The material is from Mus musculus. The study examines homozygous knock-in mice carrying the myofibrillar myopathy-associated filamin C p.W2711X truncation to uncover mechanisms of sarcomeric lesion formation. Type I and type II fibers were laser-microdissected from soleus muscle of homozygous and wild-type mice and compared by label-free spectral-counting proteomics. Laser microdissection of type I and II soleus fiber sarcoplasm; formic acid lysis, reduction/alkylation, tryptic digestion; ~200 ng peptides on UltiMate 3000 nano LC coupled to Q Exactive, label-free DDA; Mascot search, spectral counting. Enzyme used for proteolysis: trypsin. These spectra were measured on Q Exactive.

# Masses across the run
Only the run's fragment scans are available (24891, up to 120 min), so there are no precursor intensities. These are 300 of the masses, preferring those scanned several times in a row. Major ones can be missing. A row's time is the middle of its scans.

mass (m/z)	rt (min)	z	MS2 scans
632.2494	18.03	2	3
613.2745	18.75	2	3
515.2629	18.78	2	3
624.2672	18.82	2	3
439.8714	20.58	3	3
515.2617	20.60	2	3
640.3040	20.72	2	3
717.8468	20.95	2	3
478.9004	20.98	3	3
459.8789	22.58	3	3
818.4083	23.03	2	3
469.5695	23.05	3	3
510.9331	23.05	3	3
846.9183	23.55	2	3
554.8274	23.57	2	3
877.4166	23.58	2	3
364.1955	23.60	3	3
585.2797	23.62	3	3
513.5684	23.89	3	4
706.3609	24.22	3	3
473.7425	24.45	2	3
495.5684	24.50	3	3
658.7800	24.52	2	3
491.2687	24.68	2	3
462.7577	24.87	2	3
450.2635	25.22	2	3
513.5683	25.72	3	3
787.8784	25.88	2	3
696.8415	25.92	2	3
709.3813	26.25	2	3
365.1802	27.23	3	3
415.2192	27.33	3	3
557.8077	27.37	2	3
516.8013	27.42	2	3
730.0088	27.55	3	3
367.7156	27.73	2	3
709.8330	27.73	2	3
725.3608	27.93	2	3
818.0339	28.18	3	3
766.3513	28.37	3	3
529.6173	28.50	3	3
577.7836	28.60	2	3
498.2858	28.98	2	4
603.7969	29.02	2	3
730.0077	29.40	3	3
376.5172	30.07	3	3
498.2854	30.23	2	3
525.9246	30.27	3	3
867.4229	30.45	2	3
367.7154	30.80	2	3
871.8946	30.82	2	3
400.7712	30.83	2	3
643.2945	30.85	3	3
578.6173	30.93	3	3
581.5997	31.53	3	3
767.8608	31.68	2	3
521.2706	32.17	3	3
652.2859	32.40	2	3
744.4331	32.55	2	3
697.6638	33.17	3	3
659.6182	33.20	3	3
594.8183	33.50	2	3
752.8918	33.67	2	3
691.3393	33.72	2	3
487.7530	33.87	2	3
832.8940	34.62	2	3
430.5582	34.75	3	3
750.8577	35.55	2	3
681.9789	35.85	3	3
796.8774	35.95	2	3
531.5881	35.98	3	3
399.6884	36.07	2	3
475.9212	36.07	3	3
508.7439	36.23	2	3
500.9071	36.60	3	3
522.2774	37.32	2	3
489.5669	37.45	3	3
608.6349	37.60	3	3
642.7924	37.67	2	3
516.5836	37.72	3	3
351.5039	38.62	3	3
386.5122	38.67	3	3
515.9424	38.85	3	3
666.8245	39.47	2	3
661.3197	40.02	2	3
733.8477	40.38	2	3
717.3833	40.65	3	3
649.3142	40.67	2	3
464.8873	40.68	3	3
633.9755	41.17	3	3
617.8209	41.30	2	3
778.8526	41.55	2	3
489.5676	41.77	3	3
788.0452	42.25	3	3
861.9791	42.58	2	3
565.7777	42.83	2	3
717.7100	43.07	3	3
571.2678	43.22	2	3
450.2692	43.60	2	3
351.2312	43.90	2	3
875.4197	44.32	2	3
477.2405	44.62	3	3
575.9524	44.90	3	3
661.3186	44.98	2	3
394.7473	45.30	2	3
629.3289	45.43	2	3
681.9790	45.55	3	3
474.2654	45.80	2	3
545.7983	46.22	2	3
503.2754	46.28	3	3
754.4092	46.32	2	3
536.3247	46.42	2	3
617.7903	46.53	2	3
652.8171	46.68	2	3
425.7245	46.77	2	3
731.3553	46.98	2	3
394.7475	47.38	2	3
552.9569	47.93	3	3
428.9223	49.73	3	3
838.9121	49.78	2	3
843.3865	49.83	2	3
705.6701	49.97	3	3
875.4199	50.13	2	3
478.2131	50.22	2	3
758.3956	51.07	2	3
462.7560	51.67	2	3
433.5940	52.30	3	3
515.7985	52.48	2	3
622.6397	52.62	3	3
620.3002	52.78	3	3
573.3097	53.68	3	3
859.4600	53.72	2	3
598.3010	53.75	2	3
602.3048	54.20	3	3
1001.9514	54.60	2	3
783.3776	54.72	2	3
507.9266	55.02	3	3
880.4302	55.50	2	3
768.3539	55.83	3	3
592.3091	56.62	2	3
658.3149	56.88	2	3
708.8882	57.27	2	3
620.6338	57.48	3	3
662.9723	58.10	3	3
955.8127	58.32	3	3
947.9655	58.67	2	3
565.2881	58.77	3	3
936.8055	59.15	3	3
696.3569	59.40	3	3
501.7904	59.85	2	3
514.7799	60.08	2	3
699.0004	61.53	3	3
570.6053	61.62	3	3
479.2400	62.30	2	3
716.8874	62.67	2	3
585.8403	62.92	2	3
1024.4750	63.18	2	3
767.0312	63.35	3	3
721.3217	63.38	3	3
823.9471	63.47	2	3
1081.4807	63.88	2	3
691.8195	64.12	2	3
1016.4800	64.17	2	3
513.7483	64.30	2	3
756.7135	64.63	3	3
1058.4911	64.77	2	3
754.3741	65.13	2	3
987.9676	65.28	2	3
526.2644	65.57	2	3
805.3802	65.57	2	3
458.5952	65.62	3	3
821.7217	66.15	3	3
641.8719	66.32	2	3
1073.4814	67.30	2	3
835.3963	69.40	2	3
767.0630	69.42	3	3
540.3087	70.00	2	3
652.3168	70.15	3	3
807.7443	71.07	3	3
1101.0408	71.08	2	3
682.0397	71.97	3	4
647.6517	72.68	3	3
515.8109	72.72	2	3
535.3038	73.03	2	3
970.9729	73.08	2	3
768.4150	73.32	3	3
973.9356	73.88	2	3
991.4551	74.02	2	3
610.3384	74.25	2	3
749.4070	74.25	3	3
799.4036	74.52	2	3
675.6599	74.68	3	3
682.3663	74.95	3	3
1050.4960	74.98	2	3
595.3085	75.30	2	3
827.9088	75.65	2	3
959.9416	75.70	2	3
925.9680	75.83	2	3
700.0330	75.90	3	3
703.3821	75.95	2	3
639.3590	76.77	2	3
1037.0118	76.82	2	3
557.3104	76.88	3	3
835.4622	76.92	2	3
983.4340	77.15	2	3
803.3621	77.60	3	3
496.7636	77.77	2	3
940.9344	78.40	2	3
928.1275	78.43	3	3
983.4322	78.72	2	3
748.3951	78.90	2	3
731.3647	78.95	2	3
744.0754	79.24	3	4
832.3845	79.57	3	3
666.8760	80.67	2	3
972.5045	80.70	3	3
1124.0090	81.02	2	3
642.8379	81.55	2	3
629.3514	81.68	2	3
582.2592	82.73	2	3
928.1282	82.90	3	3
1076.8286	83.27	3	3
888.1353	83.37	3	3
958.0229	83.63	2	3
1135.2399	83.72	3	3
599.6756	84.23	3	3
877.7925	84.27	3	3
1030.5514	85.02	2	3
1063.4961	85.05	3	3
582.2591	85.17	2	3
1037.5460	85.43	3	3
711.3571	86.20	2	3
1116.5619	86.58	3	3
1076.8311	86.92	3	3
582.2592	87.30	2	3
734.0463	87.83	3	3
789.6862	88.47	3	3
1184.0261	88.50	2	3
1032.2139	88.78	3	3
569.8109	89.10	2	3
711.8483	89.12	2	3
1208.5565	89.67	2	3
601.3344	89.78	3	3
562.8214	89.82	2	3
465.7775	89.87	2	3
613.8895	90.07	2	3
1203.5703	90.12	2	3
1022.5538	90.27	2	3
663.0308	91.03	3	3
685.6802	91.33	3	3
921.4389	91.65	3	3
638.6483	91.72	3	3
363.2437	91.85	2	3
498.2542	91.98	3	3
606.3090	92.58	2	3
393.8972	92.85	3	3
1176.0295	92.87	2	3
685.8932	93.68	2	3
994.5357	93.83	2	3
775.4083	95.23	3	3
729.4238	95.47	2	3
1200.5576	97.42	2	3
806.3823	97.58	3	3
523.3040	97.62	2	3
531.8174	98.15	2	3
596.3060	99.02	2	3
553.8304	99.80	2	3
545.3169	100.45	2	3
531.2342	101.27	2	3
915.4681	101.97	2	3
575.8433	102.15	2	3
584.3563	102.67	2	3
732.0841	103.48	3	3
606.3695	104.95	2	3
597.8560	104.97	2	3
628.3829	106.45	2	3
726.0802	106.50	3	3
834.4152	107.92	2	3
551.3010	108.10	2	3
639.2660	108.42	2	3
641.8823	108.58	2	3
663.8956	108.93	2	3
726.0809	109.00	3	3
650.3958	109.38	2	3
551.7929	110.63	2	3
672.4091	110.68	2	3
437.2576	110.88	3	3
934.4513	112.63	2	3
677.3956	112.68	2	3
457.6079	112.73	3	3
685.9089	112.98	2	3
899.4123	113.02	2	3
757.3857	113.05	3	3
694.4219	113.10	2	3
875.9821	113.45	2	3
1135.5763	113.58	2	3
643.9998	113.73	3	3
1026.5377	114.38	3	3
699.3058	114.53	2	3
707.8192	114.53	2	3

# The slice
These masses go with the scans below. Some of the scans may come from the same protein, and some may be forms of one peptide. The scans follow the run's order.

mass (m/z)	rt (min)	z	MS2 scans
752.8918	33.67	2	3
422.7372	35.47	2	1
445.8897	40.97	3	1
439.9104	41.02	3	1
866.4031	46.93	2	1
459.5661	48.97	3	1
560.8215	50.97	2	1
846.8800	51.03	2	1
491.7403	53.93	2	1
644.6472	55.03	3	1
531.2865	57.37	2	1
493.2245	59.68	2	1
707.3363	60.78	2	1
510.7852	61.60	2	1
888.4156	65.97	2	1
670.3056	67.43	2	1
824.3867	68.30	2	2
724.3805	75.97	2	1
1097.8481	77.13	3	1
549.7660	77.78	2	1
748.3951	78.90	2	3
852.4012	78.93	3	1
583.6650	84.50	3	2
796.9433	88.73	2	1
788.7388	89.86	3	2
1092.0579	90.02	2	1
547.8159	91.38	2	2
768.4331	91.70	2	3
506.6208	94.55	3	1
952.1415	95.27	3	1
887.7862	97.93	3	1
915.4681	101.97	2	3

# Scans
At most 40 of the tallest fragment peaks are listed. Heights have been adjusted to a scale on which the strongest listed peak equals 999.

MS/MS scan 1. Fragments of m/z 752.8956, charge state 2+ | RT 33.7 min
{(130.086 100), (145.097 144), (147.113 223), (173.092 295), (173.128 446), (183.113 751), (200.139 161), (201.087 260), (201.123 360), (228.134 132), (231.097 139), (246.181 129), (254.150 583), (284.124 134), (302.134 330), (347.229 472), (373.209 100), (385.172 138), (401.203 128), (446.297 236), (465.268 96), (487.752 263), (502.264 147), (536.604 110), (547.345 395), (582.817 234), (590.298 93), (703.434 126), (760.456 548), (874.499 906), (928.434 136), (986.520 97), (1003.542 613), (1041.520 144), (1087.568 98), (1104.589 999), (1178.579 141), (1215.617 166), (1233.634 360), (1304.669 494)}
Peptide: VTAETENGK(+27.99)TVTVK
Match probability: 0.90
Fragment matches:
{(130.086 100) y1-NH3, (145.097 144) internal TA-CO, (147.113 223) y1, (173.092 295) internal TA, (173.128 446) a2, (183.113 751) b2-H2O, (200.139 161) ?, (201.087 260) internal AE, (201.123 360) b2, (228.134 132) ?, (231.097 139) internal ET, (246.181 129) y2, (254.150 583) b3-H2O, (284.124 134) internal TAE-H2O, (302.134 330) internal TAE, (347.229 472) y3, (373.209 100) a4, (385.172 138) ?, (401.203 128) b4, (446.297 236) y4, (465.268 96) ?, (487.752 263) ?, (502.264 147) ?, (536.604 110) ?, (547.345 395) y5, (582.817 234) ?, (590.298 93) ?, (703.434 126) y6, (760.456 548) y7, (874.499 906) y8, (928.434 136) ?, (986.520 97) y9-NH3, (1003.542 613) y9, (1041.520 144) ?, (1087.568 98) y10-NH3, (1104.589 999) y10, (1178.579 141) ?, (1215.617 166) y11-H2O, (1233.634 360) y11, (1304.669 494) y12}

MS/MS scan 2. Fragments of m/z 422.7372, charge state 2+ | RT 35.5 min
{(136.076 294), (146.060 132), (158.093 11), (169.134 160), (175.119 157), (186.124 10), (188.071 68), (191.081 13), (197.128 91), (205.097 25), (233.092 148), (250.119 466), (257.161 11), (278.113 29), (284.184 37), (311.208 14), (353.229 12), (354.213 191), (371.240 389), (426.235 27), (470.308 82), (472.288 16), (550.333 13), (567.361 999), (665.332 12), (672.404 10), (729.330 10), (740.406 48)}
Peptide: NYPVPVR
Match probability: 0.98
Fragment matches:
{(136.076 294) immonium Y, (146.060 132) ?, (158.093 11) y1-NH3, (169.134 160) internal PV-CO, (175.119 157) y1, (186.124 10) ?, (188.071 68) ?, (191.081 13) ?, (197.128 91) internal PV, (205.097 25) ?, (233.092 148) ?, (250.119 466) a2, (257.161 11) y2-NH3, (278.113 29) b2, (284.184 37) y5++, (311.208 14) ?, (353.229 12) y3-H2O, (354.213 191) y3-NH3, (371.240 389) y3, (426.235 27) ?, (470.308 82) y4, (472.288 16) ?, (550.333 13) y5-NH3, (567.361 999) y5, (665.332 12) ?, (672.404 10) ?, (729.330 10) ?, (740.406 48) ?}

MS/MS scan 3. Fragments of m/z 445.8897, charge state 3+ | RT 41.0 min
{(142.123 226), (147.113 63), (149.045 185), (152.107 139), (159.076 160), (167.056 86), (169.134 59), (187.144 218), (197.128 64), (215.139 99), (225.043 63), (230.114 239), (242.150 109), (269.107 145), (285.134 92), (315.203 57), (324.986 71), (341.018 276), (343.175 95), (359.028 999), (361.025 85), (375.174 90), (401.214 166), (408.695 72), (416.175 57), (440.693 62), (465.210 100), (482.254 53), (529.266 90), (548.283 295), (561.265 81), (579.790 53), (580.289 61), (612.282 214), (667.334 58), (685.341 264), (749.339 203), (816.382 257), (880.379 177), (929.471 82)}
Peptide: LTGAIMHFGNM(+15.99)K
Match probability: 0.85
Could also be: LTGAIMHYGNMK - 0.15
The evidence is split between these peptides.
Fragment matches, assuming the first:
{(142.123 226) ?, (147.113 63) y1, (149.045 185) ?, (152.107 139) ?, (159.076 160) ?, (167.056 86) ?, (169.134 59) ?, (187.144 218) a2, (197.128 64) b2-H2O, (215.139 99) b2, (225.043 63) ?, (230.114 239) internal TGA, (242.150 109) internal GAI, (269.107 145) ?, (285.134 92) ?, (315.203 57) ?, (324.986 71) ?, (341.018 276) ?, (343.175 95) y6-CH4SO++, (359.028 999) ?, (361.025 85) ?, (375.174 90) y6++, (401.214 166) y4-CH4SO, (408.695 72) y7-CH4SO++, (416.175 57) internal MHF, (440.693 62) y7++, (465.210 100) y4, (482.254 53) ?, (529.266 90) y10-CH4SO++, (548.283 295) y5-CH4SO, (561.265 81) y10++, (579.790 53) ?, (580.289 61) ?, (612.282 214) y5, (667.334 58) ?, (685.341 264) y6-CH4SO, (749.339 203) y6, (816.382 257) y7-CH4SO, (880.379 177) y7, (929.471 82) y8-CH4SO}

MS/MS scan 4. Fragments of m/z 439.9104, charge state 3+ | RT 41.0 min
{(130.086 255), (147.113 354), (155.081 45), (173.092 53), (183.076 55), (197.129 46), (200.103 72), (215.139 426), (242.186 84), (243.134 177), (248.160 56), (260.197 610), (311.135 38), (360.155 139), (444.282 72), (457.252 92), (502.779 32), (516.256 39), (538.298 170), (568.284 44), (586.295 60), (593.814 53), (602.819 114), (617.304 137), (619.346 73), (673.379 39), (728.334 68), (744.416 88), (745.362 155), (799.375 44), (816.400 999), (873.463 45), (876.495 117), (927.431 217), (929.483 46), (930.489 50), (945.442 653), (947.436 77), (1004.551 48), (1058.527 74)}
Peptide: LEAQTRPFDLK
Match probability: 0.99
Fragment matches:
{(130.086 255) y1-NH3, (147.113 354) y1, (155.081 45) ?, (173.092 53) ?, (183.076 55) ?, (197.129 46) ?, (200.103 72) internal AQ, (215.139 426) a2, (242.186 84) y2-H2O, (243.134 177) b2, (248.160 56) ?, (260.197 610) y2, (311.135 38) ?, (360.155 139) internal PFD, (444.282 72) ?, (457.252 92) internal AQTR, (502.779 32) y8++, (516.256 39) internal RPFD, (538.298 170) y9++, (568.284 44) ?, (586.295 60) ?, (593.814 53) y10-H2O++, (602.819 114) y10++, (617.304 137) ?, (619.346 73) y5, (673.379 39) ?, (728.334 68) ?, (744.416 88) ?, (745.362 155) ?, (799.375 44) ?, (816.400 999) ?, (873.463 45) ?, (876.495 117) y7, (927.431 217) ?, (929.483 46) ?, (930.489 50) ?, (945.442 653) ?, (947.436 77) ?, (1004.551 48) y8, (1058.527 74) b9}

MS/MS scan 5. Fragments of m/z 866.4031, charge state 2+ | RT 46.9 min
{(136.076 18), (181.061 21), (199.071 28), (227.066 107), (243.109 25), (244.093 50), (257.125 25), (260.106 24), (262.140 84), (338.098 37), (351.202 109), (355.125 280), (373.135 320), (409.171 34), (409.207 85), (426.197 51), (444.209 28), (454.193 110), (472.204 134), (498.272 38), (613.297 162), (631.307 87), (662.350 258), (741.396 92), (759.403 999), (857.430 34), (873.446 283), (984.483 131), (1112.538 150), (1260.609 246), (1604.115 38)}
Peptide: EDQVMQQNPPK(+27.99)FDK
Match probability: 0.90
Fragment matches:
{(136.076 18) ?, (181.061 21) ?, (199.071 28) ?, (227.066 107) b2-H2O, (243.109 25) internal QN, (244.093 50) internal DQ, (257.125 25) internal QQ, (260.106 24) internal MQ, (262.140 84) y2, (338.098 37) ?, (351.202 109) internal PPK(+27.99), (355.125 280) b3-H2O, (373.135 320) b3, (409.171 34) ?, (409.207 85) y3, (426.197 51) ?, (444.209 28) a4, (454.193 110) b4-H2O, (472.204 134) b4, (498.272 38) internal PPK(+27.99)F, (613.297 162) internal PPK(+27.99)FD, (631.307 87) ?, (662.350 258) y5, (741.396 92) y6-H2O, (759.403 999) y6, (857.430 34) ?, (873.446 283) y7, (984.483 131) y8-NH3, (1112.538 150) y9-NH3, (1260.609 246) y10, (1604.115 38) ?}

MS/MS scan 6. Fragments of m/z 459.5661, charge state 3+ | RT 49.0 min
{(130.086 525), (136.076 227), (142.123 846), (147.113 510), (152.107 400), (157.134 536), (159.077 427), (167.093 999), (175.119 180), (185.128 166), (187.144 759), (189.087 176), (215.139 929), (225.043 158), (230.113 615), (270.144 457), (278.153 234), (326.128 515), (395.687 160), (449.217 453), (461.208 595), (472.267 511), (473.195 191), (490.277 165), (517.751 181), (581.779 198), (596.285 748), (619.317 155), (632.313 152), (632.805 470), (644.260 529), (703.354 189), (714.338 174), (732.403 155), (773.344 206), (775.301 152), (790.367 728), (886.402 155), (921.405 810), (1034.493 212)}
Relative to scan 3, this peptide measures about 41.03 Da heavier. Shared peaks include that scan's b2 and y1. Moved by the same mass, divided by the ion's charge: that scan's y6 to 790.367, y6++ to 395.687, y7 to 921.405, y7++ to 461.208, y10++ to 581.779.
Peptide: LTGAIMH(+57.02)FGNMK
Match probability: 0.90
Fragment matches:
{(130.086 525) y1-NH3, (136.076 227) ?, (142.123 846) ?, (147.113 510) y1, (152.107 400) ?, (157.134 536) internal AI-CO, (159.077 427) internal TG, (167.093 999) ?, (175.119 180) ?, (185.128 166) internal AI, (187.144 759) a2, (189.087 176) ?, (215.139 929) b2, (225.043 158) ?, (230.113 615) internal TGA, (270.144 457) ?, (278.153 234) y2, (326.128 515) internal MH(+57.02), (395.687 160) y6++, (449.217 453) y4, (461.208 595) y7++, (472.267 511) ?, (473.195 191) internal MH(+57.02)F, (490.277 165) ?, (517.751 181) y8++, (581.779 198) y10++, (596.285 748) y5, (619.317 155) ?, (632.313 152) ?, (632.805 470) ?, (644.260 529) ?, (703.354 189) ?, (714.338 174) ?, (732.403 155) ?, (773.344 206) y6-NH3, (775.301 152) ?, (790.367 728) y6, (886.402 155) ?, (921.405 810) y7, (1034.493 212) y8}

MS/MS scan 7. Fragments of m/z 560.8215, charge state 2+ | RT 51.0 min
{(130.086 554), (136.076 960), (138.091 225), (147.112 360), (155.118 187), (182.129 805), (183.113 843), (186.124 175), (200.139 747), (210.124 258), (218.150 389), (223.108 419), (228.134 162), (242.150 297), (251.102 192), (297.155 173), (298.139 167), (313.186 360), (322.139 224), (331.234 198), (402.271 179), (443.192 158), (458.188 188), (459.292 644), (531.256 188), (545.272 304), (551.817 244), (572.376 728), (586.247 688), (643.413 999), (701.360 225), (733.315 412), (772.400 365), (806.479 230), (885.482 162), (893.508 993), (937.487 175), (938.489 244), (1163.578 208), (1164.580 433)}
Peptide: QVSYAIGALAK
Match probability: 0.99
Fragment matches:
{(130.086 554) y1-NH3, (136.076 960) immonium Y, (138.091 225) ?, (147.112 360) y1, (155.118 187) ?, (182.129 805) ?, (183.113 843) ?, (186.124 175) ?, (200.139 747) a2, (210.124 258) b2-H2O, (218.150 389) y2, (223.108 419) internal SY-CO, (228.134 162) b2, (242.150 297) internal AIG, (251.102 192) internal SY, (297.155 173) b3-H2O, (298.139 167) b3-NH3, (313.186 360) internal AIGA, (322.139 224) internal SYA, (331.234 198) y3, (402.271 179) y4, (443.192 158) ?, (458.188 188) ?, (459.292 644) y5, (531.256 188) b5-H2O, (545.272 304) ?, (551.817 244) precursor-H2O++, (572.376 728) y6, (586.247 688) ?, (643.413 999) y7, (701.360 225) b7-H2O, (733.315 412) ?, (772.400 365) b8-H2O, (806.479 230) y8, (885.482 162) b9-H2O, (893.508 993) y9, (937.487 175) ?, (938.489 244) ?, (1163.578 208) ?, (1164.580 433) ?}

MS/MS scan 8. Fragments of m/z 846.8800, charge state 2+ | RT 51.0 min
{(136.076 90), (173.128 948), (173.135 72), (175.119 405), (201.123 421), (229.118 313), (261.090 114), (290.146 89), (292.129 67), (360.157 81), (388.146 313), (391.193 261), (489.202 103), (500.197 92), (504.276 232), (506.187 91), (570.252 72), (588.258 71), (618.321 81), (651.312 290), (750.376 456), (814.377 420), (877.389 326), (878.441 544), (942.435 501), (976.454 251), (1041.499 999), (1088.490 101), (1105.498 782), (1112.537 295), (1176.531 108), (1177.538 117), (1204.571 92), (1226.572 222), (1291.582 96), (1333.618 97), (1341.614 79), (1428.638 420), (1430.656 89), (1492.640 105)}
Peptide: SISDNAYQYM(+15.99)LTDR
Match probability: 0.99
Fragment matches:
{(136.076 90) immonium Y, (173.128 948) a2, (173.135 72) ?, (175.119 405) y1, (201.123 421) b2, (229.118 313) ?, (261.090 114) ?, (290.146 89) y2, (292.129 67) internal YQ, (360.157 81) ?, (388.146 313) internal SDNA, (391.193 261) y3, (489.202 103) ?, (500.197 92) b5-NH3, (504.276 232) y4, (506.187 91) ?, (570.252 72) b6-H2O, (588.258 71) b6, (618.321 81) ?, (651.312 290) y5, (750.376 456) y6-CH4SO, (814.377 420) y6, (877.389 326) ?, (878.441 544) y7-CH4SO, (942.435 501) y7, (976.454 251) ?, (1041.499 999) y8-CH4SO, (1088.490 101) ?, (1105.498 782) y8, (1112.537 295) y9-CH4SO, (1176.531 108) y9, (1177.538 117) y9 isotope, (1204.571 92) ?, (1226.572 222) y10-CH4SO, (1291.582 96) ?, (1333.618 97) ?, (1341.614 79) y11-CH4SO, (1428.638 420) y12-CH4SO, (1430.656 89) ?, (1492.640 105) y12}

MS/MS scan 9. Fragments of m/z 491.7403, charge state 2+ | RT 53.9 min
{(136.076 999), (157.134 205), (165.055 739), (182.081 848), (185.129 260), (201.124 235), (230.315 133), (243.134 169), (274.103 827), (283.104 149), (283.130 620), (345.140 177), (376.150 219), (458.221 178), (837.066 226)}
Peptide: LASADIETY
Match probability: 0.99
Fragment matches:
{(136.076 999) immonium Y, (157.134 205) a2, (165.055 739) ?, (182.081 848) y1, (185.129 260) b2, (201.124 235) ?, (230.315 133) ?, (243.134 169) internal IE, (274.103 827) internal SAD, (283.104 149) ?, (283.130 620) y2, (345.140 177) internal ASAD, (376.150 219) ?, (458.221 178) b5, (837.066 226) ?}

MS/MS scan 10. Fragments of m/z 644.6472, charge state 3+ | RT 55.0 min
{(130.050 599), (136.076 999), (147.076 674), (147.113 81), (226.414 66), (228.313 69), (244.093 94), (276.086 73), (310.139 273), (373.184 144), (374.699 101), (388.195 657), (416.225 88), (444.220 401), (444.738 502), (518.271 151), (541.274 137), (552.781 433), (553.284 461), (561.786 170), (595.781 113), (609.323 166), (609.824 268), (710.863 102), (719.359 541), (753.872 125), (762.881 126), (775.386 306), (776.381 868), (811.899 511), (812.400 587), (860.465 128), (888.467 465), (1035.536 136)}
Peptide: RSEAPPHIFSISDNAYQ
Match probability: 0.99
Fragment matches:
{(130.050 599) y1-NH3, (136.076 999) immonium Y, (147.076 674) y1, (147.113 81) ?, (226.414 66) ?, (228.313 69) ?, (244.093 94) ?, (276.086 73) ?, (310.139 273) y2, (373.184 144) b3, (374.699 101) ?, (388.195 657) b7++, (416.225 88) a4, (444.220 401) b4, (444.738 502) b8++, (518.271 151) b9++, (541.274 137) b5, (552.781 433) b10-H2O++, (553.284 461) b10-H2O++ isotope, (561.786 170) b10++, (595.781 113) ?, (609.323 166) b11-H2O++, (609.824 268) ?, (710.863 102) ?, (719.359 541) b13++, (753.872 125) ?, (762.881 126) ?, (775.386 306) b7, (776.381 868) b14++, (811.899 511) b15++, (812.400 587) b15++ isotope, (860.465 128) ?, (888.467 465) b8, (1035.536 136) b9}

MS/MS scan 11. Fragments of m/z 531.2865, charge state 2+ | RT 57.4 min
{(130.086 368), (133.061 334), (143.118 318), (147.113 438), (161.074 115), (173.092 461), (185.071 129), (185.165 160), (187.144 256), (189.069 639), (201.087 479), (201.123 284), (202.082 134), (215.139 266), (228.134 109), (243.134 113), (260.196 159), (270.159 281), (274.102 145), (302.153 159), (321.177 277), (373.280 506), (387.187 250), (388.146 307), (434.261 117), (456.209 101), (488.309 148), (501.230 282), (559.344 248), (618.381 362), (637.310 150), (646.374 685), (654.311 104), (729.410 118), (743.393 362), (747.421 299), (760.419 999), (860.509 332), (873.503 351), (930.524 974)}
Peptide: MGLNSADLLK
Match probability: 0.99
Fragment matches:
{(130.086 368) y1-NH3, (133.061 334) ?, (143.118 318) ?, (147.113 438) y1, (161.074 115) a2, (173.092 461) ?, (185.071 129) ?, (185.165 160) ?, (187.144 256) ?, (189.069 639) b2, (201.087 479) ?, (201.123 284) ?, (202.082 134) internal NS, (215.139 266) ?, (228.134 109) internal LN, (243.134 113) ?, (260.196 159) y2, (270.159 281) ?, (274.102 145) internal SAD, (302.153 159) b3, (321.177 277) ?, (373.280 506) y3, (387.187 250) internal SADL, (388.146 307) internal NSAD, (434.261 117) ?, (456.209 101) ?, (488.309 148) y4, (501.230 282) ?, (559.344 248) y5, (618.381 362) ?, (637.310 150) ?, (646.374 685) y6, (654.311 104) ?, (729.410 118) ?, (743.393 362) y7-NH3, (747.421 299) ?, (760.419 999) y7, (860.509 332) ?, (873.503 351) y8, (930.524 974) y9}

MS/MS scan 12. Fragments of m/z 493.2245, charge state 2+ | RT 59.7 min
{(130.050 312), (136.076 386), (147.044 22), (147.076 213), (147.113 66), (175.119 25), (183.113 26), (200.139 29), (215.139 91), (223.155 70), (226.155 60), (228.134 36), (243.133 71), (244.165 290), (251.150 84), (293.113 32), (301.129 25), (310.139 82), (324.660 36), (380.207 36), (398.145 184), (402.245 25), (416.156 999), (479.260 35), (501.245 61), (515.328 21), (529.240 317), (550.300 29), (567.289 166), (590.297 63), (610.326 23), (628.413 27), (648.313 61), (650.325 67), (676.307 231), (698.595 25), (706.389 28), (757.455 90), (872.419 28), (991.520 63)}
Peptide: DYHIFYQ
Match probability: 0.90
Fragment matches:
{(130.050 312) y1-NH3, (136.076 386) immonium Y, (147.044 22) ?, (147.076 213) y1, (147.113 66) ?, (175.119 25) ?, (183.113 26) ?, (200.139 29) ?, (215.139 91) ?, (223.155 70) internal HI-CO, (226.155 60) ?, (228.134 36) ?, (243.133 71) ?, (244.165 290) ?, (251.150 84) internal HI, (293.113 32) y2-NH3, (301.129 25) internal YH, (310.139 82) y2, (324.660 36) ?, (380.207 36) ?, (398.145 184) b3-H2O, (402.245 25) ?, (416.156 999) b3, (479.260 35) ?, (501.245 61) a4, (515.328 21) ?, (529.240 317) b4, (550.300 29) ?, (567.289 166) ?, (590.297 63) ?, (610.326 23) ?, (628.413 27) ?, (648.313 61) a5, (650.325 67) ?, (676.307 231) b5, (698.595 25) ?, (706.389 28) ?, (757.455 90) ?, (872.419 28) ?, (991.520 63) ?}

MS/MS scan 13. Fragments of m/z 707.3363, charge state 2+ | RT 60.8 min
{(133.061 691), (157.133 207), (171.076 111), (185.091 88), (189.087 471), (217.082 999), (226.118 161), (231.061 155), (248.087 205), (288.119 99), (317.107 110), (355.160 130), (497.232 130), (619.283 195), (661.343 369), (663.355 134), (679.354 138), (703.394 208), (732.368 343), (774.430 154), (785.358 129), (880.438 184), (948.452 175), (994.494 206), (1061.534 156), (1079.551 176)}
Peptide: SEAPPHIFSISDN
Match probability: 0.99
Fragment matches:
{(133.061 691) y1, (157.133 207) ?, (171.076 111) ?, (185.091 88) ?, (189.087 471) a2, (217.082 999) b2, (226.118 161) ?, (231.061 155) y2-NH3, (248.087 205) y2, (288.119 99) b3, (317.107 110) y3-H2O, (355.160 130) ?, (497.232 130) ?, (619.283 195) b6, (661.343 369) ?, (663.355 134) ?, (679.354 138) internal PPHIFS, (703.394 208) ?, (732.368 343) b7, (774.430 154) ?, (785.358 129) ?, (880.438 184) ?, (948.452 175) b9-H2O, (994.494 206) ?, (1061.534 156) b10-H2O, (1079.551 176) b10}

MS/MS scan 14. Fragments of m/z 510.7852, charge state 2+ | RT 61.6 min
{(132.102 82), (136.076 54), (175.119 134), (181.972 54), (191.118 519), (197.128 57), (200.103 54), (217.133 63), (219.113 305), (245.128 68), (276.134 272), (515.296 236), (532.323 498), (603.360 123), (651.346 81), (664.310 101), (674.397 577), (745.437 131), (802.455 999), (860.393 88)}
Peptide: AFGAAAPFLR
Match probability: 0.99
Fragment matches:
{(132.102 82) ?, (136.076 54) ?, (175.119 134) y1, (181.972 54) ?, (191.118 519) a2, (197.128 57) ?, (200.103 54) internal GAA, (217.133 63) internal PF-CO, (219.113 305) b2, (245.128 68) internal PF, (276.134 272) b3, (515.296 236) y4-NH3, (532.323 498) y4, (603.360 123) y5, (651.346 81) ?, (664.310 101) ?, (674.397 577) y6, (745.437 131) y7, (802.455 999) y8, (860.393 88) ?}

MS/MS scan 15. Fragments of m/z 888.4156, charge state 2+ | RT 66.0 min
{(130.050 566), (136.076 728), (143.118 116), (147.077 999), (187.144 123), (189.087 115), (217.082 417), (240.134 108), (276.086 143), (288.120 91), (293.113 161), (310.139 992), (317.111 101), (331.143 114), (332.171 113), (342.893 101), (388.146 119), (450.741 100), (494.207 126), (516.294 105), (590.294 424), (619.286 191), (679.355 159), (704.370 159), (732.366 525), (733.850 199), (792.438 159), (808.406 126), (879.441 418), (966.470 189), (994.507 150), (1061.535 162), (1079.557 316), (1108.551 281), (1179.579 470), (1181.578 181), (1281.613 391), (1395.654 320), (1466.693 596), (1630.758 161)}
Against scan 10, this peptide measures about 156.10 Da lighter. Shared peaks include scan 10's y1 and y2. Shifted by that mass: scan 10's b3 to 217.082 (b2 here), b4 to 288.120 (b3 here), b7 to 619.286 (b6 here), b8 to 732.366 (b7 here), b9 to 879.441 (b8 here).
Peptide: SEAPPHIFSISDNAYQ
Match probability: 0.99
Fragment matches:
{(130.050 566) y1-NH3, (136.076 728) immonium Y, (143.118 116) ?, (147.077 999) y1, (187.144 123) ?, (189.087 115) a2, (217.082 417) b2, (240.134 108) ?, (276.086 143) ?, (288.120 91) b3, (293.113 161) y2-NH3, (310.139 992) y2, (317.111 101) internal SDN, (331.143 114) ?, (332.171 113) internal PPH, (342.893 101) ?, (388.146 119) internal SDNA, (450.741 100) ?, (494.207 126) ?, (516.294 105) ?, (590.294 424) ?, (619.286 191) b6, (679.355 159) internal PPHIFS, (704.370 159) a7, (732.366 525) b7, (733.850 199) b14++, (792.438 159) ?, (808.406 126) ?, (879.441 418) b8, (966.470 189) b9, (994.507 150) ?, (1061.535 162) b10-H2O, (1079.557 316) b10, (1108.551 281) ?, (1179.579 470) ?, (1181.578 181) ?, (1281.613 391) b12, (1395.654 320) b13, (1466.693 596) b14, (1630.758 161) ?}

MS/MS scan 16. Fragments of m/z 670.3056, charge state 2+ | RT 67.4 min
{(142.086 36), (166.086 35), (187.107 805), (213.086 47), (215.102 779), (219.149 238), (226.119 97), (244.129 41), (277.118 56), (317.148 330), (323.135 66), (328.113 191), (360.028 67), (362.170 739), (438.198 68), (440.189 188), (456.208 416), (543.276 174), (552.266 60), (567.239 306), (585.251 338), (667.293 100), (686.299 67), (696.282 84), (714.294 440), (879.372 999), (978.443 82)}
Peptide: DVFVPDDKEEF
Match probability: 0.99
Fragment matches:
{(142.086 36) ?, (166.086 35) y1, (187.107 805) a2, (213.086 47) internal PD, (215.102 779) b2, (219.149 238) ?, (226.119 97) ?, (244.129 41) internal DK, (277.118 56) y2-H2O, (317.148 330) ?, (323.135 66) ?, (328.113 191) internal PDD, (360.028 67) ?, (362.170 739) b3, (438.198 68) ?, (440.189 188) y7++, (456.208 416) internal PDDK, (543.276 174) ?, (552.266 60) y4, (567.239 306) ?, (585.251 338) internal PDDKE, (667.293 100) y5, (686.299 67) ?, (696.282 84) ?, (714.294 440) internal PDDKEE, (879.372 999) y7, (978.443 82) y8}

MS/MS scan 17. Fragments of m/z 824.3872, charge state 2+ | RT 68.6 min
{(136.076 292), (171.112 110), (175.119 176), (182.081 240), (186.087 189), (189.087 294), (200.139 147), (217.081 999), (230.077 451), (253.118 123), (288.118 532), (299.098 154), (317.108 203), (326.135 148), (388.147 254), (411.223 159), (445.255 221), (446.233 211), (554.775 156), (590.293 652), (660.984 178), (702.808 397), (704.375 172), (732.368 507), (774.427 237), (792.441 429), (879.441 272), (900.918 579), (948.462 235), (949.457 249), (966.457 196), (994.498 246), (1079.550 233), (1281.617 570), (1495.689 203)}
Compared with scan 15, the neutral mass is about 128.06 Da lighter. Recurring here: that scan's b2, b3, b7, b8, b9, b10 and b12. Moved by the same mass: scan 15's y2 to 182.081 (y1 here).
Peptide: SEAPPHIFSISDNAY
Match probability: 0.99
Fragment matches:
{(136.076 292) immonium Y, (171.112 110) ?, (175.119 176) ?, (182.081 240) y1, (186.087 189) internal NA, (189.087 294) a2, (200.139 147) ?, (217.081 999) b2, (230.077 451) internal DN, (253.118 123) y2, (288.118 532) b3, (299.098 154) internal SDN-H2O, (317.108 203) internal SDN, (326.135 148) ?, (388.147 254) internal SDNA, (411.223 159) ?, (445.255 221) internal PPHI, (446.233 211) ?, (554.775 156) ?, (590.293 652) ?, (660.984 178) ?, (702.808 397) ?, (704.375 172) a7, (732.368 507) b7, (774.427 237) ?, (792.441 429) ?, (879.441 272) b8, (900.918 579) ?, (948.462 235) b9-H2O, (949.457 249) ?, (966.457 196) b9, (994.498 246) ?, (1079.550 233) b10, (1281.617 570) b12, (1495.689 203) ?}

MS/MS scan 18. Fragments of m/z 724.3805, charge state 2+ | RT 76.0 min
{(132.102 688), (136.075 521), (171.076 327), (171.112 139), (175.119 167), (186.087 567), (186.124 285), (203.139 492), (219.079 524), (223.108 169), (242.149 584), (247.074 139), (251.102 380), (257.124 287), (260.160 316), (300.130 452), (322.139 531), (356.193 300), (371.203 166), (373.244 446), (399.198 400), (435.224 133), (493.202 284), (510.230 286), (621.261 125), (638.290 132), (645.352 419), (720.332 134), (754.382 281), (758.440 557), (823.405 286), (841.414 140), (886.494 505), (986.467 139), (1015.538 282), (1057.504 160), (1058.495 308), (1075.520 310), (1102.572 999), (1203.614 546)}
Peptide: GQNVQQVSYAIGAL
Match probability: 0.99
Fragment matches:
{(132.102 688) y1, (136.075 521) immonium Y, (171.076 327) ?, (171.112 139) internal IG, (175.119 167) ?, (186.087 567) b2, (186.124 285) ?, (203.139 492) y2, (219.079 524) ?, (223.108 169) internal SY-CO, (242.149 584) y3-H2O, (247.074 139) ?, (251.102 380) internal SY, (257.124 287) internal QQ, (260.160 316) y3, (300.130 452) b3, (322.139 531) internal SYA, (356.193 300) internal VQQ, (371.203 166) a4, (373.244 446) y4, (399.198 400) b4, (435.224 133) internal SYAI, (493.202 284) ?, (510.230 286) b5-NH3, (621.261 125) ?, (638.290 132) b6-NH3, (645.352 419) ?, (720.332 134) ?, (754.382 281) b7, (758.440 557) ?, (823.405 286) b8-H2O, (841.414 140) b8, (886.494 505) ?, (986.467 139) b9-H2O, (1015.538 282) ?, (1057.504 160) b10-H2O, (1058.495 308) b10-NH3, (1075.520 310) b10, (1102.572 999) ?, (1203.614 546) ?}

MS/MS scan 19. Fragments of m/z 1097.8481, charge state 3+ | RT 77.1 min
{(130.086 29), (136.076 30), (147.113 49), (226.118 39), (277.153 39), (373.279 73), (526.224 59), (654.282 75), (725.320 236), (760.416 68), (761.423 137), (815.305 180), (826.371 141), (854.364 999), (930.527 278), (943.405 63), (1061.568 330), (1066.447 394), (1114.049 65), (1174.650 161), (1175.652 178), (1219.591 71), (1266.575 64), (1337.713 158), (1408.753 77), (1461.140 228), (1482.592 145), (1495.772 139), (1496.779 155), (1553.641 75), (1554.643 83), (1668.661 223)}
Relative to scan 11, this peptide measures about 2229.96 Da heavier. The peaks in common include scan 11's y1, y3, y7 and y9.
Peptide: (-17.03)-QREEQAEPDGTEEADKSAYLMGLNSADLLK
Match probability: 0.99
Fragment matches:
{(130.086 29) y1-NH3, (136.076 30) immonium Y, (147.113 49) y1, (226.118 39) ?, (277.153 39) internal YL, (373.279 73) y3, (526.224 59) b4, (654.282 75) b5, (725.320 236) b6, (760.416 68) y7, (761.423 137) ?, (815.305 180) ?, (826.371 141) a7, (854.364 999) b7, (930.527 278) y9, (943.405 63) ?, (1061.568 330) y10, (1066.447 394) b9, (1114.049 65) ?, (1174.650 161) y11, (1175.652 178) y11 isotope, (1219.591 71) y23++, (1266.575 64) b23++, (1337.713 158) y12, (1408.753 77) y13, (1461.140 228) ?, (1482.592 145) b13, (1495.772 139) y14, (1496.779 155) y14 isotope, (1553.641 75) b14, (1554.643 83) b14 isotope, (1668.661 223) b15}

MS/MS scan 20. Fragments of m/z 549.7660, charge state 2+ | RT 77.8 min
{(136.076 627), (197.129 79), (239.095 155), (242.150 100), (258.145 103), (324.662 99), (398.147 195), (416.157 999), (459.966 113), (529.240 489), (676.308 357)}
Against scan 12, the neutral mass is about 113.08 Da heavier. The peaks in common include that scan's b3, b4 and b5.
Peptide: DYHIFYQI
Match probability: 0.75
Fragment matches:
{(136.076 627) immonium Y, (197.129 79) ?, (239.095 155) ?, (242.150 100) y2-H2O, (258.145 103) ?, (324.662 99) ?, (398.147 195) b3-H2O, (416.157 999) b3, (459.966 113) ?, (529.240 489) b4, (676.308 357) b5}

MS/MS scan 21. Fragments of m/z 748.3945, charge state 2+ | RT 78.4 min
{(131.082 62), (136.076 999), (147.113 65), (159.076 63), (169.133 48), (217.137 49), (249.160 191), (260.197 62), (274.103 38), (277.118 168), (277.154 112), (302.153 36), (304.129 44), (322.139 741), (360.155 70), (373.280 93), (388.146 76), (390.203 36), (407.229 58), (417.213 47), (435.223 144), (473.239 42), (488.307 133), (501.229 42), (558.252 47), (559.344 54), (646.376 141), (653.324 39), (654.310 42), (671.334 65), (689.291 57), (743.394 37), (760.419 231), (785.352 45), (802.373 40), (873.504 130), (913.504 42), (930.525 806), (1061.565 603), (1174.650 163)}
Relative to scan 11, this peptide measures about 434.22 Da heavier. The peaks in common include scan 11's y2, y3, y4, y5, y6, y7, y8 and y9.
Peptide: SAYLMGLNSADLLK
Match probability: 0.99
Fragment matches:
{(131.082 62) a2, (136.076 999) immonium Y, (147.113 65) y1, (159.076 63) b2, (169.133 48) ?, (217.137 49) ?, (249.160 191) internal YL-CO, (260.197 62) y2, (274.103 38) internal SAD, (277.118 168) ?, (277.154 112) internal YL, (302.153 36) internal LMG, (304.129 44) b3-H2O, (322.139 741) b3, (360.155 70) ?, (373.280 93) y3, (388.146 76) internal NSAD, (390.203 36) ?, (407.229 58) a4, (417.213 47) b4-H2O, (435.223 144) b4, (473.239 42) ?, (488.307 133) y4, (501.229 42) ?, (558.252 47) ?, (559.344 54) y5, (646.376 141) y6, (653.324 39) ?, (654.310 42) ?, (671.334 65) ?, (689.291 57) ?, (743.394 37) y7-NH3, (760.419 231) y7, (785.352 45) ?, (802.373 40) ?, (873.504 130) y8, (913.504 42) y9-NH3, (930.525 806) y9, (1061.565 603) y10, (1174.650 163) y11}

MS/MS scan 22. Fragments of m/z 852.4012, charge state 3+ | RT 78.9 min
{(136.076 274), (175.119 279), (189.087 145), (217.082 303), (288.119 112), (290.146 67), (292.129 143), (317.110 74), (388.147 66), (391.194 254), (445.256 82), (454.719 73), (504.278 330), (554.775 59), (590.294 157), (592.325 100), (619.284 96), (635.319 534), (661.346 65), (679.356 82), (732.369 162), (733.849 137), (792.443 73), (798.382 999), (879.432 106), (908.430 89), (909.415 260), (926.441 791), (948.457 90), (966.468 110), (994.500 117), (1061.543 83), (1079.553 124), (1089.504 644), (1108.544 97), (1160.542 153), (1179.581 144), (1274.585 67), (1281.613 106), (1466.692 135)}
Relative to scan 15, this peptide measures about 779.37 Da heavier. Recurring here: scan 15's b6, b7, b8, b9, b10, b12, b14 and b14++. Moved by the same mass: that scan's y1 to 926.441 (y7 here), y2 to 1089.504 (y8 here).
Peptide: SEAPPHIFSISDNAYQYMLTDR
Match probability: 0.99
Fragment matches:
{(136.076 274) immonium Y, (175.119 279) y1, (189.087 145) a2, (217.082 303) b2, (288.119 112) b3, (290.146 67) y2, (292.129 143) internal YQ, (317.110 74) internal SDN, (388.147 66) internal SDNA, (391.194 254) y3, (445.256 82) internal PPHI, (454.719 73) y7-H2O++, (504.278 330) y4, (554.775 59) ?, (590.294 157) ?, (592.325 100) internal PPHIF, (619.284 96) b6, (635.319 534) y5, (661.346 65) ?, (679.356 82) internal PPHIFS, (732.369 162) b7, (733.849 137) b14++, (792.443 73) ?, (798.382 999) y6, (879.432 106) b8, (908.430 89) y7-H2O, (909.415 260) y7-NH3, (926.441 791) y7, (948.457 90) b9-H2O, (966.468 110) b9, (994.500 117) ?, (1061.543 83) b10-H2O, (1079.553 124) b10, (1089.504 644) y8, (1108.544 97) ?, (1160.542 153) y9, (1179.581 144) ?, (1274.585 67) y10, (1281.613 106) b12, (1466.692 135) b14}

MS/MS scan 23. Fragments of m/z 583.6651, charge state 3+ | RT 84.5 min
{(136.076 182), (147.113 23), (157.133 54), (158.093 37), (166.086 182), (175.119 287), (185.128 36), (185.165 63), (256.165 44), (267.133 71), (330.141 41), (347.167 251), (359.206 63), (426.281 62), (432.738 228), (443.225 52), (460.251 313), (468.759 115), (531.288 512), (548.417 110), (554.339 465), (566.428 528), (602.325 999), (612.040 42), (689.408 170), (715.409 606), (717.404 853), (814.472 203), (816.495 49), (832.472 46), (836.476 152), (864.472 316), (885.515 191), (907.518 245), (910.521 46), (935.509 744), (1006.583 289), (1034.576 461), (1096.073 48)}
Peptide: (+57.02)-RVIQYFAVIAAIGDR
Match probability: 0.70
Fragment matches:
{(136.076 182) immonium Y, (147.113 23) ?, (157.133 54) internal IA-CO, (158.093 37) y1-NH3, (166.086 182) ?, (175.119 287) y1, (185.128 36) internal IA, (185.165 63) ?, (256.165 44) internal IAA, (267.133 71) ?, (330.141 41) y3-NH3, (347.167 251) y3, (359.206 63) b5++, (426.281 62) b3, (432.738 228) b6++, (443.225 52) y4-NH3, (460.251 313) y4, (468.759 115) ?, (531.288 512) y5, (548.417 110) ?, (554.339 465) b4, (566.428 528) ?, (602.325 999) y6, (612.040 42) ?, (689.408 170) a5, (715.409 606) y7, (717.404 853) b5, (814.472 203) y8, (816.495 49) ?, (832.472 46) ?, (836.476 152) a6, (864.472 316) b6, (885.515 191) y9, (907.518 245) a7, (910.521 46) ?, (935.509 744) b7, (1006.583 289) a8, (1034.576 461) b8, (1096.073 48) ?}

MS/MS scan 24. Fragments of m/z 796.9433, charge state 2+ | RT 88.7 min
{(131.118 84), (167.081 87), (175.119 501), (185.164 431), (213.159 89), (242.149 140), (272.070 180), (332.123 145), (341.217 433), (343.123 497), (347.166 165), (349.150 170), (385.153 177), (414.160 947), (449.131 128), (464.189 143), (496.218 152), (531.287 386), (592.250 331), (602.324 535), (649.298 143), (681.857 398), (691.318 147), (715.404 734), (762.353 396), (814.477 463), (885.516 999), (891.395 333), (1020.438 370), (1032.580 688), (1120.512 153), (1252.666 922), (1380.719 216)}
Peptide: no confident match

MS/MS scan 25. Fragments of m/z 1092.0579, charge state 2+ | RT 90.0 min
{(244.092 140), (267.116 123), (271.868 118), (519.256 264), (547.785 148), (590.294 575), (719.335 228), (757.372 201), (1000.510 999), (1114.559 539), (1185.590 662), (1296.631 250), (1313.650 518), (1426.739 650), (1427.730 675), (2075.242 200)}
Peptide: GTLEDQIIQANPALEAFGN(-17.03)AK
Match probability: 0.35
Fragment matches:
{(244.092 140) internal DQ, (267.116 123) ?, (271.868 118) ?, (519.256 264) y5, (547.785 148) ?, (590.294 575) y6, (719.335 228) y7, (757.372 201) b7, (1000.510 999) y10, (1114.559 539) y11, (1185.590 662) y12, (1296.631 250) y13-NH3, (1313.650 518) y13, (1426.739 650) y14, (1427.730 675) y14 isotope, (2075.242 200) ?}

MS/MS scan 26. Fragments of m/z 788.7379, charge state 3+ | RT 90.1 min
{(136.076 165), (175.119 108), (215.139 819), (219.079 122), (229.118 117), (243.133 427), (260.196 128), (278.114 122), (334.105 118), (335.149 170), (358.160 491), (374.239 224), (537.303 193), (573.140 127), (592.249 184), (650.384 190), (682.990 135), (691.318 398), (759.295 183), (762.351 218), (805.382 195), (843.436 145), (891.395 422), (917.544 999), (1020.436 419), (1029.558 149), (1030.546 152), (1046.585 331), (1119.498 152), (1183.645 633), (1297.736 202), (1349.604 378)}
Peptide: IEDMAM(+15.99)LTFLHEPAVLYNLK
Match probability: 0.70
Could also be: IEDM(+15.99)AMLTFLHEPAVLYNLK - 0.20
The site of the modification is ambiguous.
Fragment matches, assuming the first:
{(136.076 165) immonium Y, (175.119 108) ?, (215.139 819) a2, (219.079 122) internal AM(+15.99), (229.118 117) ?, (243.133 427) b2, (260.196 128) y2, (278.114 122) internal YN, (334.105 118) ?, (335.149 170) ?, (358.160 491) b3, (374.239 224) y3, (537.303 193) y4, (573.140 127) ?, (592.249 184) ?, (650.384 190) y5, (682.990 135) ?, (691.318 398) ?, (759.295 183) ?, (762.351 218) ?, (805.382 195) ?, (843.436 145) ?, (891.395 422) ?, (917.544 999) y8, (1020.436 419) ?, (1029.558 149) y9-NH3, (1030.546 152) ?, (1046.585 331) y9, (1119.498 152) ?, (1183.645 633) y10, (1297.736 202) ?, (1349.604 378) ?}

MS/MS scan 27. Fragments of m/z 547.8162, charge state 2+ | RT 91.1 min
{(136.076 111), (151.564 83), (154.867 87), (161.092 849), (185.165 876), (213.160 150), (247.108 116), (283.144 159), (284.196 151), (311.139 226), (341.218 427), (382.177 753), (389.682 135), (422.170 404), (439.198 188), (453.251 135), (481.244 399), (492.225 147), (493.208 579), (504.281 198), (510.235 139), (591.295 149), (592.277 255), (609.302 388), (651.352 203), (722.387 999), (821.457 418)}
Peptide: VIQYFAVIAA
Match probability: 0.99
Fragment matches:
{(136.076 111) immonium Y, (151.564 83) ?, (154.867 87) ?, (161.092 849) y2, (185.165 876) a2, (213.160 150) b2, (247.108 116) ?, (283.144 159) internal YF-CO, (284.196 151) internal AVI, (311.139 226) internal YF, (341.218 427) b3, (382.177 753) internal YFA, (389.682 135) ?, (422.170 404) ?, (439.198 188) internal QYF, (453.251 135) ?, (481.244 399) internal YFAV, (492.225 147) ?, (493.208 579) ?, (504.281 198) b4, (510.235 139) internal QYFA, (591.295 149) ?, (592.277 255) ?, (609.302 388) ?, (651.352 203) b5, (722.387 999) b6, (821.457 418) b7}

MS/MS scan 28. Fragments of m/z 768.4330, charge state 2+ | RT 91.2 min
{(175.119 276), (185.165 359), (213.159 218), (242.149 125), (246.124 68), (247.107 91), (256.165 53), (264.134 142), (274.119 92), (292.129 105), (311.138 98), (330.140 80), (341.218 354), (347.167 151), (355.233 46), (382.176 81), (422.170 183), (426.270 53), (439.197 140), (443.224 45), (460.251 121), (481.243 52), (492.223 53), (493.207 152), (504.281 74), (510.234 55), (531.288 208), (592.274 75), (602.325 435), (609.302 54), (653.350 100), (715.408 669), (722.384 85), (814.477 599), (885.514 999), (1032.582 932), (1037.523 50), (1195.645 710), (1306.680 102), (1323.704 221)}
Relative to scan 27, the neutral mass is about 441.23 Da heavier. Shared peaks include that scan's b2, b3, b4 and b6. Shifted by that mass: that scan's y2 to 602.325 (y6 here).
Peptide: VIQYFAVIAAIGDR
Match probability: 0.99
Fragment matches:
{(175.119 276) y1, (185.165 359) a2, (213.159 218) b2, (242.149 125) internal IQ, (246.124 68) ?, (247.107 91) ?, (256.165 53) internal IAA, (264.134 142) internal QY-CO, (274.119 92) ?, (292.129 105) internal QY, (311.138 98) internal YF, (330.140 80) y3-NH3, (341.218 354) b3, (347.167 151) y3, (355.233 46) internal AVIA, (382.176 81) internal YFA, (422.170 183) ?, (426.270 53) ?, (439.197 140) internal QYF, (443.224 45) y4-NH3, (460.251 121) y4, (481.243 52) internal YFAV, (492.223 53) ?, (493.207 152) ?, (504.281 74) b4, (510.234 55) internal QYFA, (531.288 208) y5, (592.274 75) ?, (602.325 435) y6, (609.302 54) ?, (653.350 100) y12-H2O++, (715.408 669) y7, (722.384 85) b6, (814.477 599) y8, (885.514 999) y9, (1032.582 932) y10, (1037.523 50) ?, (1195.645 710) y11, (1306.680 102) y12-NH3, (1323.704 221) y12}

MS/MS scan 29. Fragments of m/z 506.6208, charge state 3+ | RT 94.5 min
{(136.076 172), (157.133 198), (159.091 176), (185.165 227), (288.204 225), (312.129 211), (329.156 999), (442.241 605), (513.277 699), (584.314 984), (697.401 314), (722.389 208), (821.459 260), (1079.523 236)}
Peptide: VIQYFAVIAAIGD(-18.01)R
Match probability: 0.40
Fragment matches:
{(136.076 172) immonium Y, (157.133 198) ?, (159.091 176) ?, (185.165 227) a2, (288.204 225) ?, (312.129 211) y3-NH3, (329.156 999) y3, (442.241 605) y4, (513.277 699) y5, (584.314 984) y6, (697.401 314) y7, (722.389 208) b6, (821.459 260) b7, (1079.523 236) ?}

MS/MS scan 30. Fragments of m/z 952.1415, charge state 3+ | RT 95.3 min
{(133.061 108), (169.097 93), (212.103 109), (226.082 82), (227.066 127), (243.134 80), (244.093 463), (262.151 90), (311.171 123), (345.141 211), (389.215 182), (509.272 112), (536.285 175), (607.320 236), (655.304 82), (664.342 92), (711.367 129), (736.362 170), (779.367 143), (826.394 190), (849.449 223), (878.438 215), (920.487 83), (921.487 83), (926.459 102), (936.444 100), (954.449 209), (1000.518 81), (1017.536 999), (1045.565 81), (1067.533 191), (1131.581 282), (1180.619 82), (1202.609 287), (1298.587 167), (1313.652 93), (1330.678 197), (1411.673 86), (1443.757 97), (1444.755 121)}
Peptide: DQTPGK(+27.99)GTLEDQIIQANPALEAFGNAK
Match probability: 0.90
Fragment matches:
{(133.061 108) ?, (169.097 93) internal PA, (212.103 109) internal NP, (226.082 82) b2-H2O, (227.066 127) b2-NH3, (243.134 80) internal LE, (244.093 463) b2, (262.151 90) ?, (311.171 123) internal PGK(+27.99), (345.141 211) b3, (389.215 182) y4, (509.272 112) y10++, (536.285 175) y5, (607.320 236) y6, (655.304 82) b6, (664.342 92) ?, (711.367 129) ?, (736.362 170) y7, (779.367 143) ?, (826.394 190) ?, (849.449 223) y8, (878.438 215) ?, (920.487 83) y9, (921.487 83) y9 isotope, (926.459 102) b9, (936.444 100) ?, (954.449 209) ?, (1000.518 81) y10-NH3, (1017.536 999) y10, (1045.565 81) ?, (1067.533 191) ?, (1131.581 282) y11, (1180.619 82) ?, (1202.609 287) y12, (1298.587 167) b12, (1313.652 93) y13-NH3, (1330.678 197) y13, (1411.673 86) b13, (1443.757 97) y14, (1444.755 121) y14 isotope}

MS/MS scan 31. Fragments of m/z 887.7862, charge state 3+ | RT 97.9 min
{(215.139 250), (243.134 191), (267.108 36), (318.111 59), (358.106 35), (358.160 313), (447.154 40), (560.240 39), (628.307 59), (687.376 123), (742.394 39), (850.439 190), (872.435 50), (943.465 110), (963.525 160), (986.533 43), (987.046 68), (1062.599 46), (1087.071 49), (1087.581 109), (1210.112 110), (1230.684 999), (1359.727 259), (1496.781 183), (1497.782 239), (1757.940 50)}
Peptide: IEDMAMLTFLHEPAVLYNLK(+27.99)ER
Match probability: 0.90
Fragment matches:
{(215.139 250) a2, (243.134 191) b2, (267.108 36) internal HE, (318.111 59) internal DMA, (358.106 35) ?, (358.160 313) b3, (447.154 40) internal EDMA, (560.240 39) b5, (628.307 59) ?, (687.376 123) y5, (742.394 39) ?, (850.439 190) y6, (872.435 50) ?, (943.465 110) ?, (963.525 160) y7, (986.533 43) ?, (987.046 68) ?, (1062.599 46) y8, (1087.071 49) y18++, (1087.581 109) y18++ isotope, (1210.112 110) y20++, (1230.684 999) y10, (1359.727 259) y11, (1496.781 183) y12, (1497.782 239) y12 isotope, (1757.940 50) ?}

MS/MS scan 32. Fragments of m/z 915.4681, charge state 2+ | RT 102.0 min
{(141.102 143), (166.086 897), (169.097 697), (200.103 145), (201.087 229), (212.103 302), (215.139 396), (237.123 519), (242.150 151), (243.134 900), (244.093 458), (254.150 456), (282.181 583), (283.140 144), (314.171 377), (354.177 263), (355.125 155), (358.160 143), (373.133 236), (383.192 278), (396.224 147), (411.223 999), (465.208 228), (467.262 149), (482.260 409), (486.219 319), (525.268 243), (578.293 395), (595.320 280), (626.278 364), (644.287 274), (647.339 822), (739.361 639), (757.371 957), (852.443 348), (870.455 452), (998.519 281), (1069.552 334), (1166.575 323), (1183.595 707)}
Peptide: GTLEDQIIQANPALEAF
Match probability: 0.99
Fragment matches:
{(141.102 143) internal PA-CO, (166.086 897) y1, (169.097 697) internal PA, (200.103 145) internal QA, (201.087 229) internal EA, (212.103 302) internal NP, (215.139 396) internal TL, (237.123 519) y2, (242.150 151) internal QI, (243.134 900) internal LE, (244.093 458) internal DQ, (254.150 456) b3-H2O, (282.181 583) internal PAL, (283.140 144) internal ANP, (314.171 377) internal ALE, (354.177 263) internal ANPA, (355.125 155) internal EDQ-H2O, (358.160 143) internal LED, (373.133 236) internal EDQ, (383.192 278) b4-H2O, (396.224 147) internal NPAL, (411.223 999) internal PALE, (465.208 228) ?, (467.262 149) ?, (482.260 409) internal PALEA, (486.219 319) internal LEDQ, (525.268 243) ?, (578.293 395) ?, (595.320 280) ?, (626.278 364) b6-H2O, (644.287 274) b6, (647.339 822) y6, (739.361 639) b7-H2O, (757.371 957) b7, (852.443 348) b8-H2O, (870.455 452) b8, (998.519 281) b9, (1069.552 334) b10, (1166.575 323) b11-NH3, (1183.595 707) b11}

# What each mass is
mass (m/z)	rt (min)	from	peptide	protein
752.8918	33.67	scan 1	VTAETENGK(+27.99)TVTVK	Myh7
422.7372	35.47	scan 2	NYPVPVR	Ndufa3
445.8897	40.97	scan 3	LTGAIMHFGNM(+15.99)K	Myh7
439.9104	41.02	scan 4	LEAQTRPFDLK	Myh7
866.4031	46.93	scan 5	EDQVMQQNPPK(+27.99)FDK	Myh7 (or a close relative)
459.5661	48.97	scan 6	LTGAIMH(+57.02)FGNMK	Myh7
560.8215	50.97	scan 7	QVSYAIGALAK	Myh7
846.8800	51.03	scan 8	SISDNAYQYM(+15.99)LTDR	Myh7 (or a close relative)
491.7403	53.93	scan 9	LASADIETY	Myh7 (or a close relative)
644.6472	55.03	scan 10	RSEAPPHIFSISDNAYQ	Myh7 (or a close relative)
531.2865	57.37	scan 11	MGLNSADLLK	Myh7 (or a close relative)
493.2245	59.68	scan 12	DYHIFYQ	Myh7
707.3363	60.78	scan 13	SEAPPHIFSISDN	Myh7 (or a close relative)
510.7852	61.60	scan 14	AFGAAAPFLR	Myh7
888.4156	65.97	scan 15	SEAPPHIFSISDNAYQ	Myh7 (or a close relative)
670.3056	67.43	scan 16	DVFVPDDKEEF	Myh7
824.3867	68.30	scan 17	SEAPPHIFSISDNAY	Myh7 (or a close relative)
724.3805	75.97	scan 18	GQNVQQVSYAIGAL	Myh7
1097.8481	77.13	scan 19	(-17.03)-QREEQAEPDGTEEADKSAYLMGLNSADLLK	Myh7
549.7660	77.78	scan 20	DYHIFYQI (uncertain)	Myh7, if the peptide is right
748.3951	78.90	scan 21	SAYLMGLNSADLLK	Myh7 (or a close relative)
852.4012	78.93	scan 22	SEAPPHIFSISDNAYQYMLTDR	Myh7 (or a close relative)
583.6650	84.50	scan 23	(+57.02)-RVIQYFAVIAAIGDR (uncertain)	Myh7, if the peptide is right
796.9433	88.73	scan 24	unassigned	-
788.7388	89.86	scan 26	IEDMAM(+15.99)LTFLHEPAVLYNLK (site uncertain)	Myh7 (or a close relative)
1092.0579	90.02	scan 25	GTLEDQIIQANPALEAFGN(-17.03)AK (only a guess)	Myh7 (or a close relative), if the peptide is right
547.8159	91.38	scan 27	VIQYFAVIAA	Myh7
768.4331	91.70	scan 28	VIQYFAVIAAIGDR	Myh7
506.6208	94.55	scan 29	VIQYFAVIAAIGD(-18.01)R (only a guess)	Myh7, if the peptide is right
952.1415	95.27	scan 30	DQTPGK(+27.99)GTLEDQIIQANPALEAFGNAK	Myh7
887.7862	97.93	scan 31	IEDMAMLTFLHEPAVLYNLK(+27.99)ER	Myh7 (or a close relative)
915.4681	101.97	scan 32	GTLEDQIIQANPALEAF	Myh7 (or a close relative)

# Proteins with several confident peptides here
- Scans 1, 3, 4, 5, 6, 7, 8, 9, 10, 11, 12, 13, 14, 15, 16, 17, 18, 19, 21, 22, 26, 27, 28, 30, 31 and 32: 25 peptides of Myosin-7 (Myh7, Q91Z83). These scans cover residues 8-17, 24-34, 36-46, 59-108, 147-169, 191-204, 208-234, 258-266, 282-288, 352-363, 368-397 and 414-429 of its 1935 residues. 13 of the peptides could also come from a close relative. Scans 20, 23, 25 and 29 may belong here too.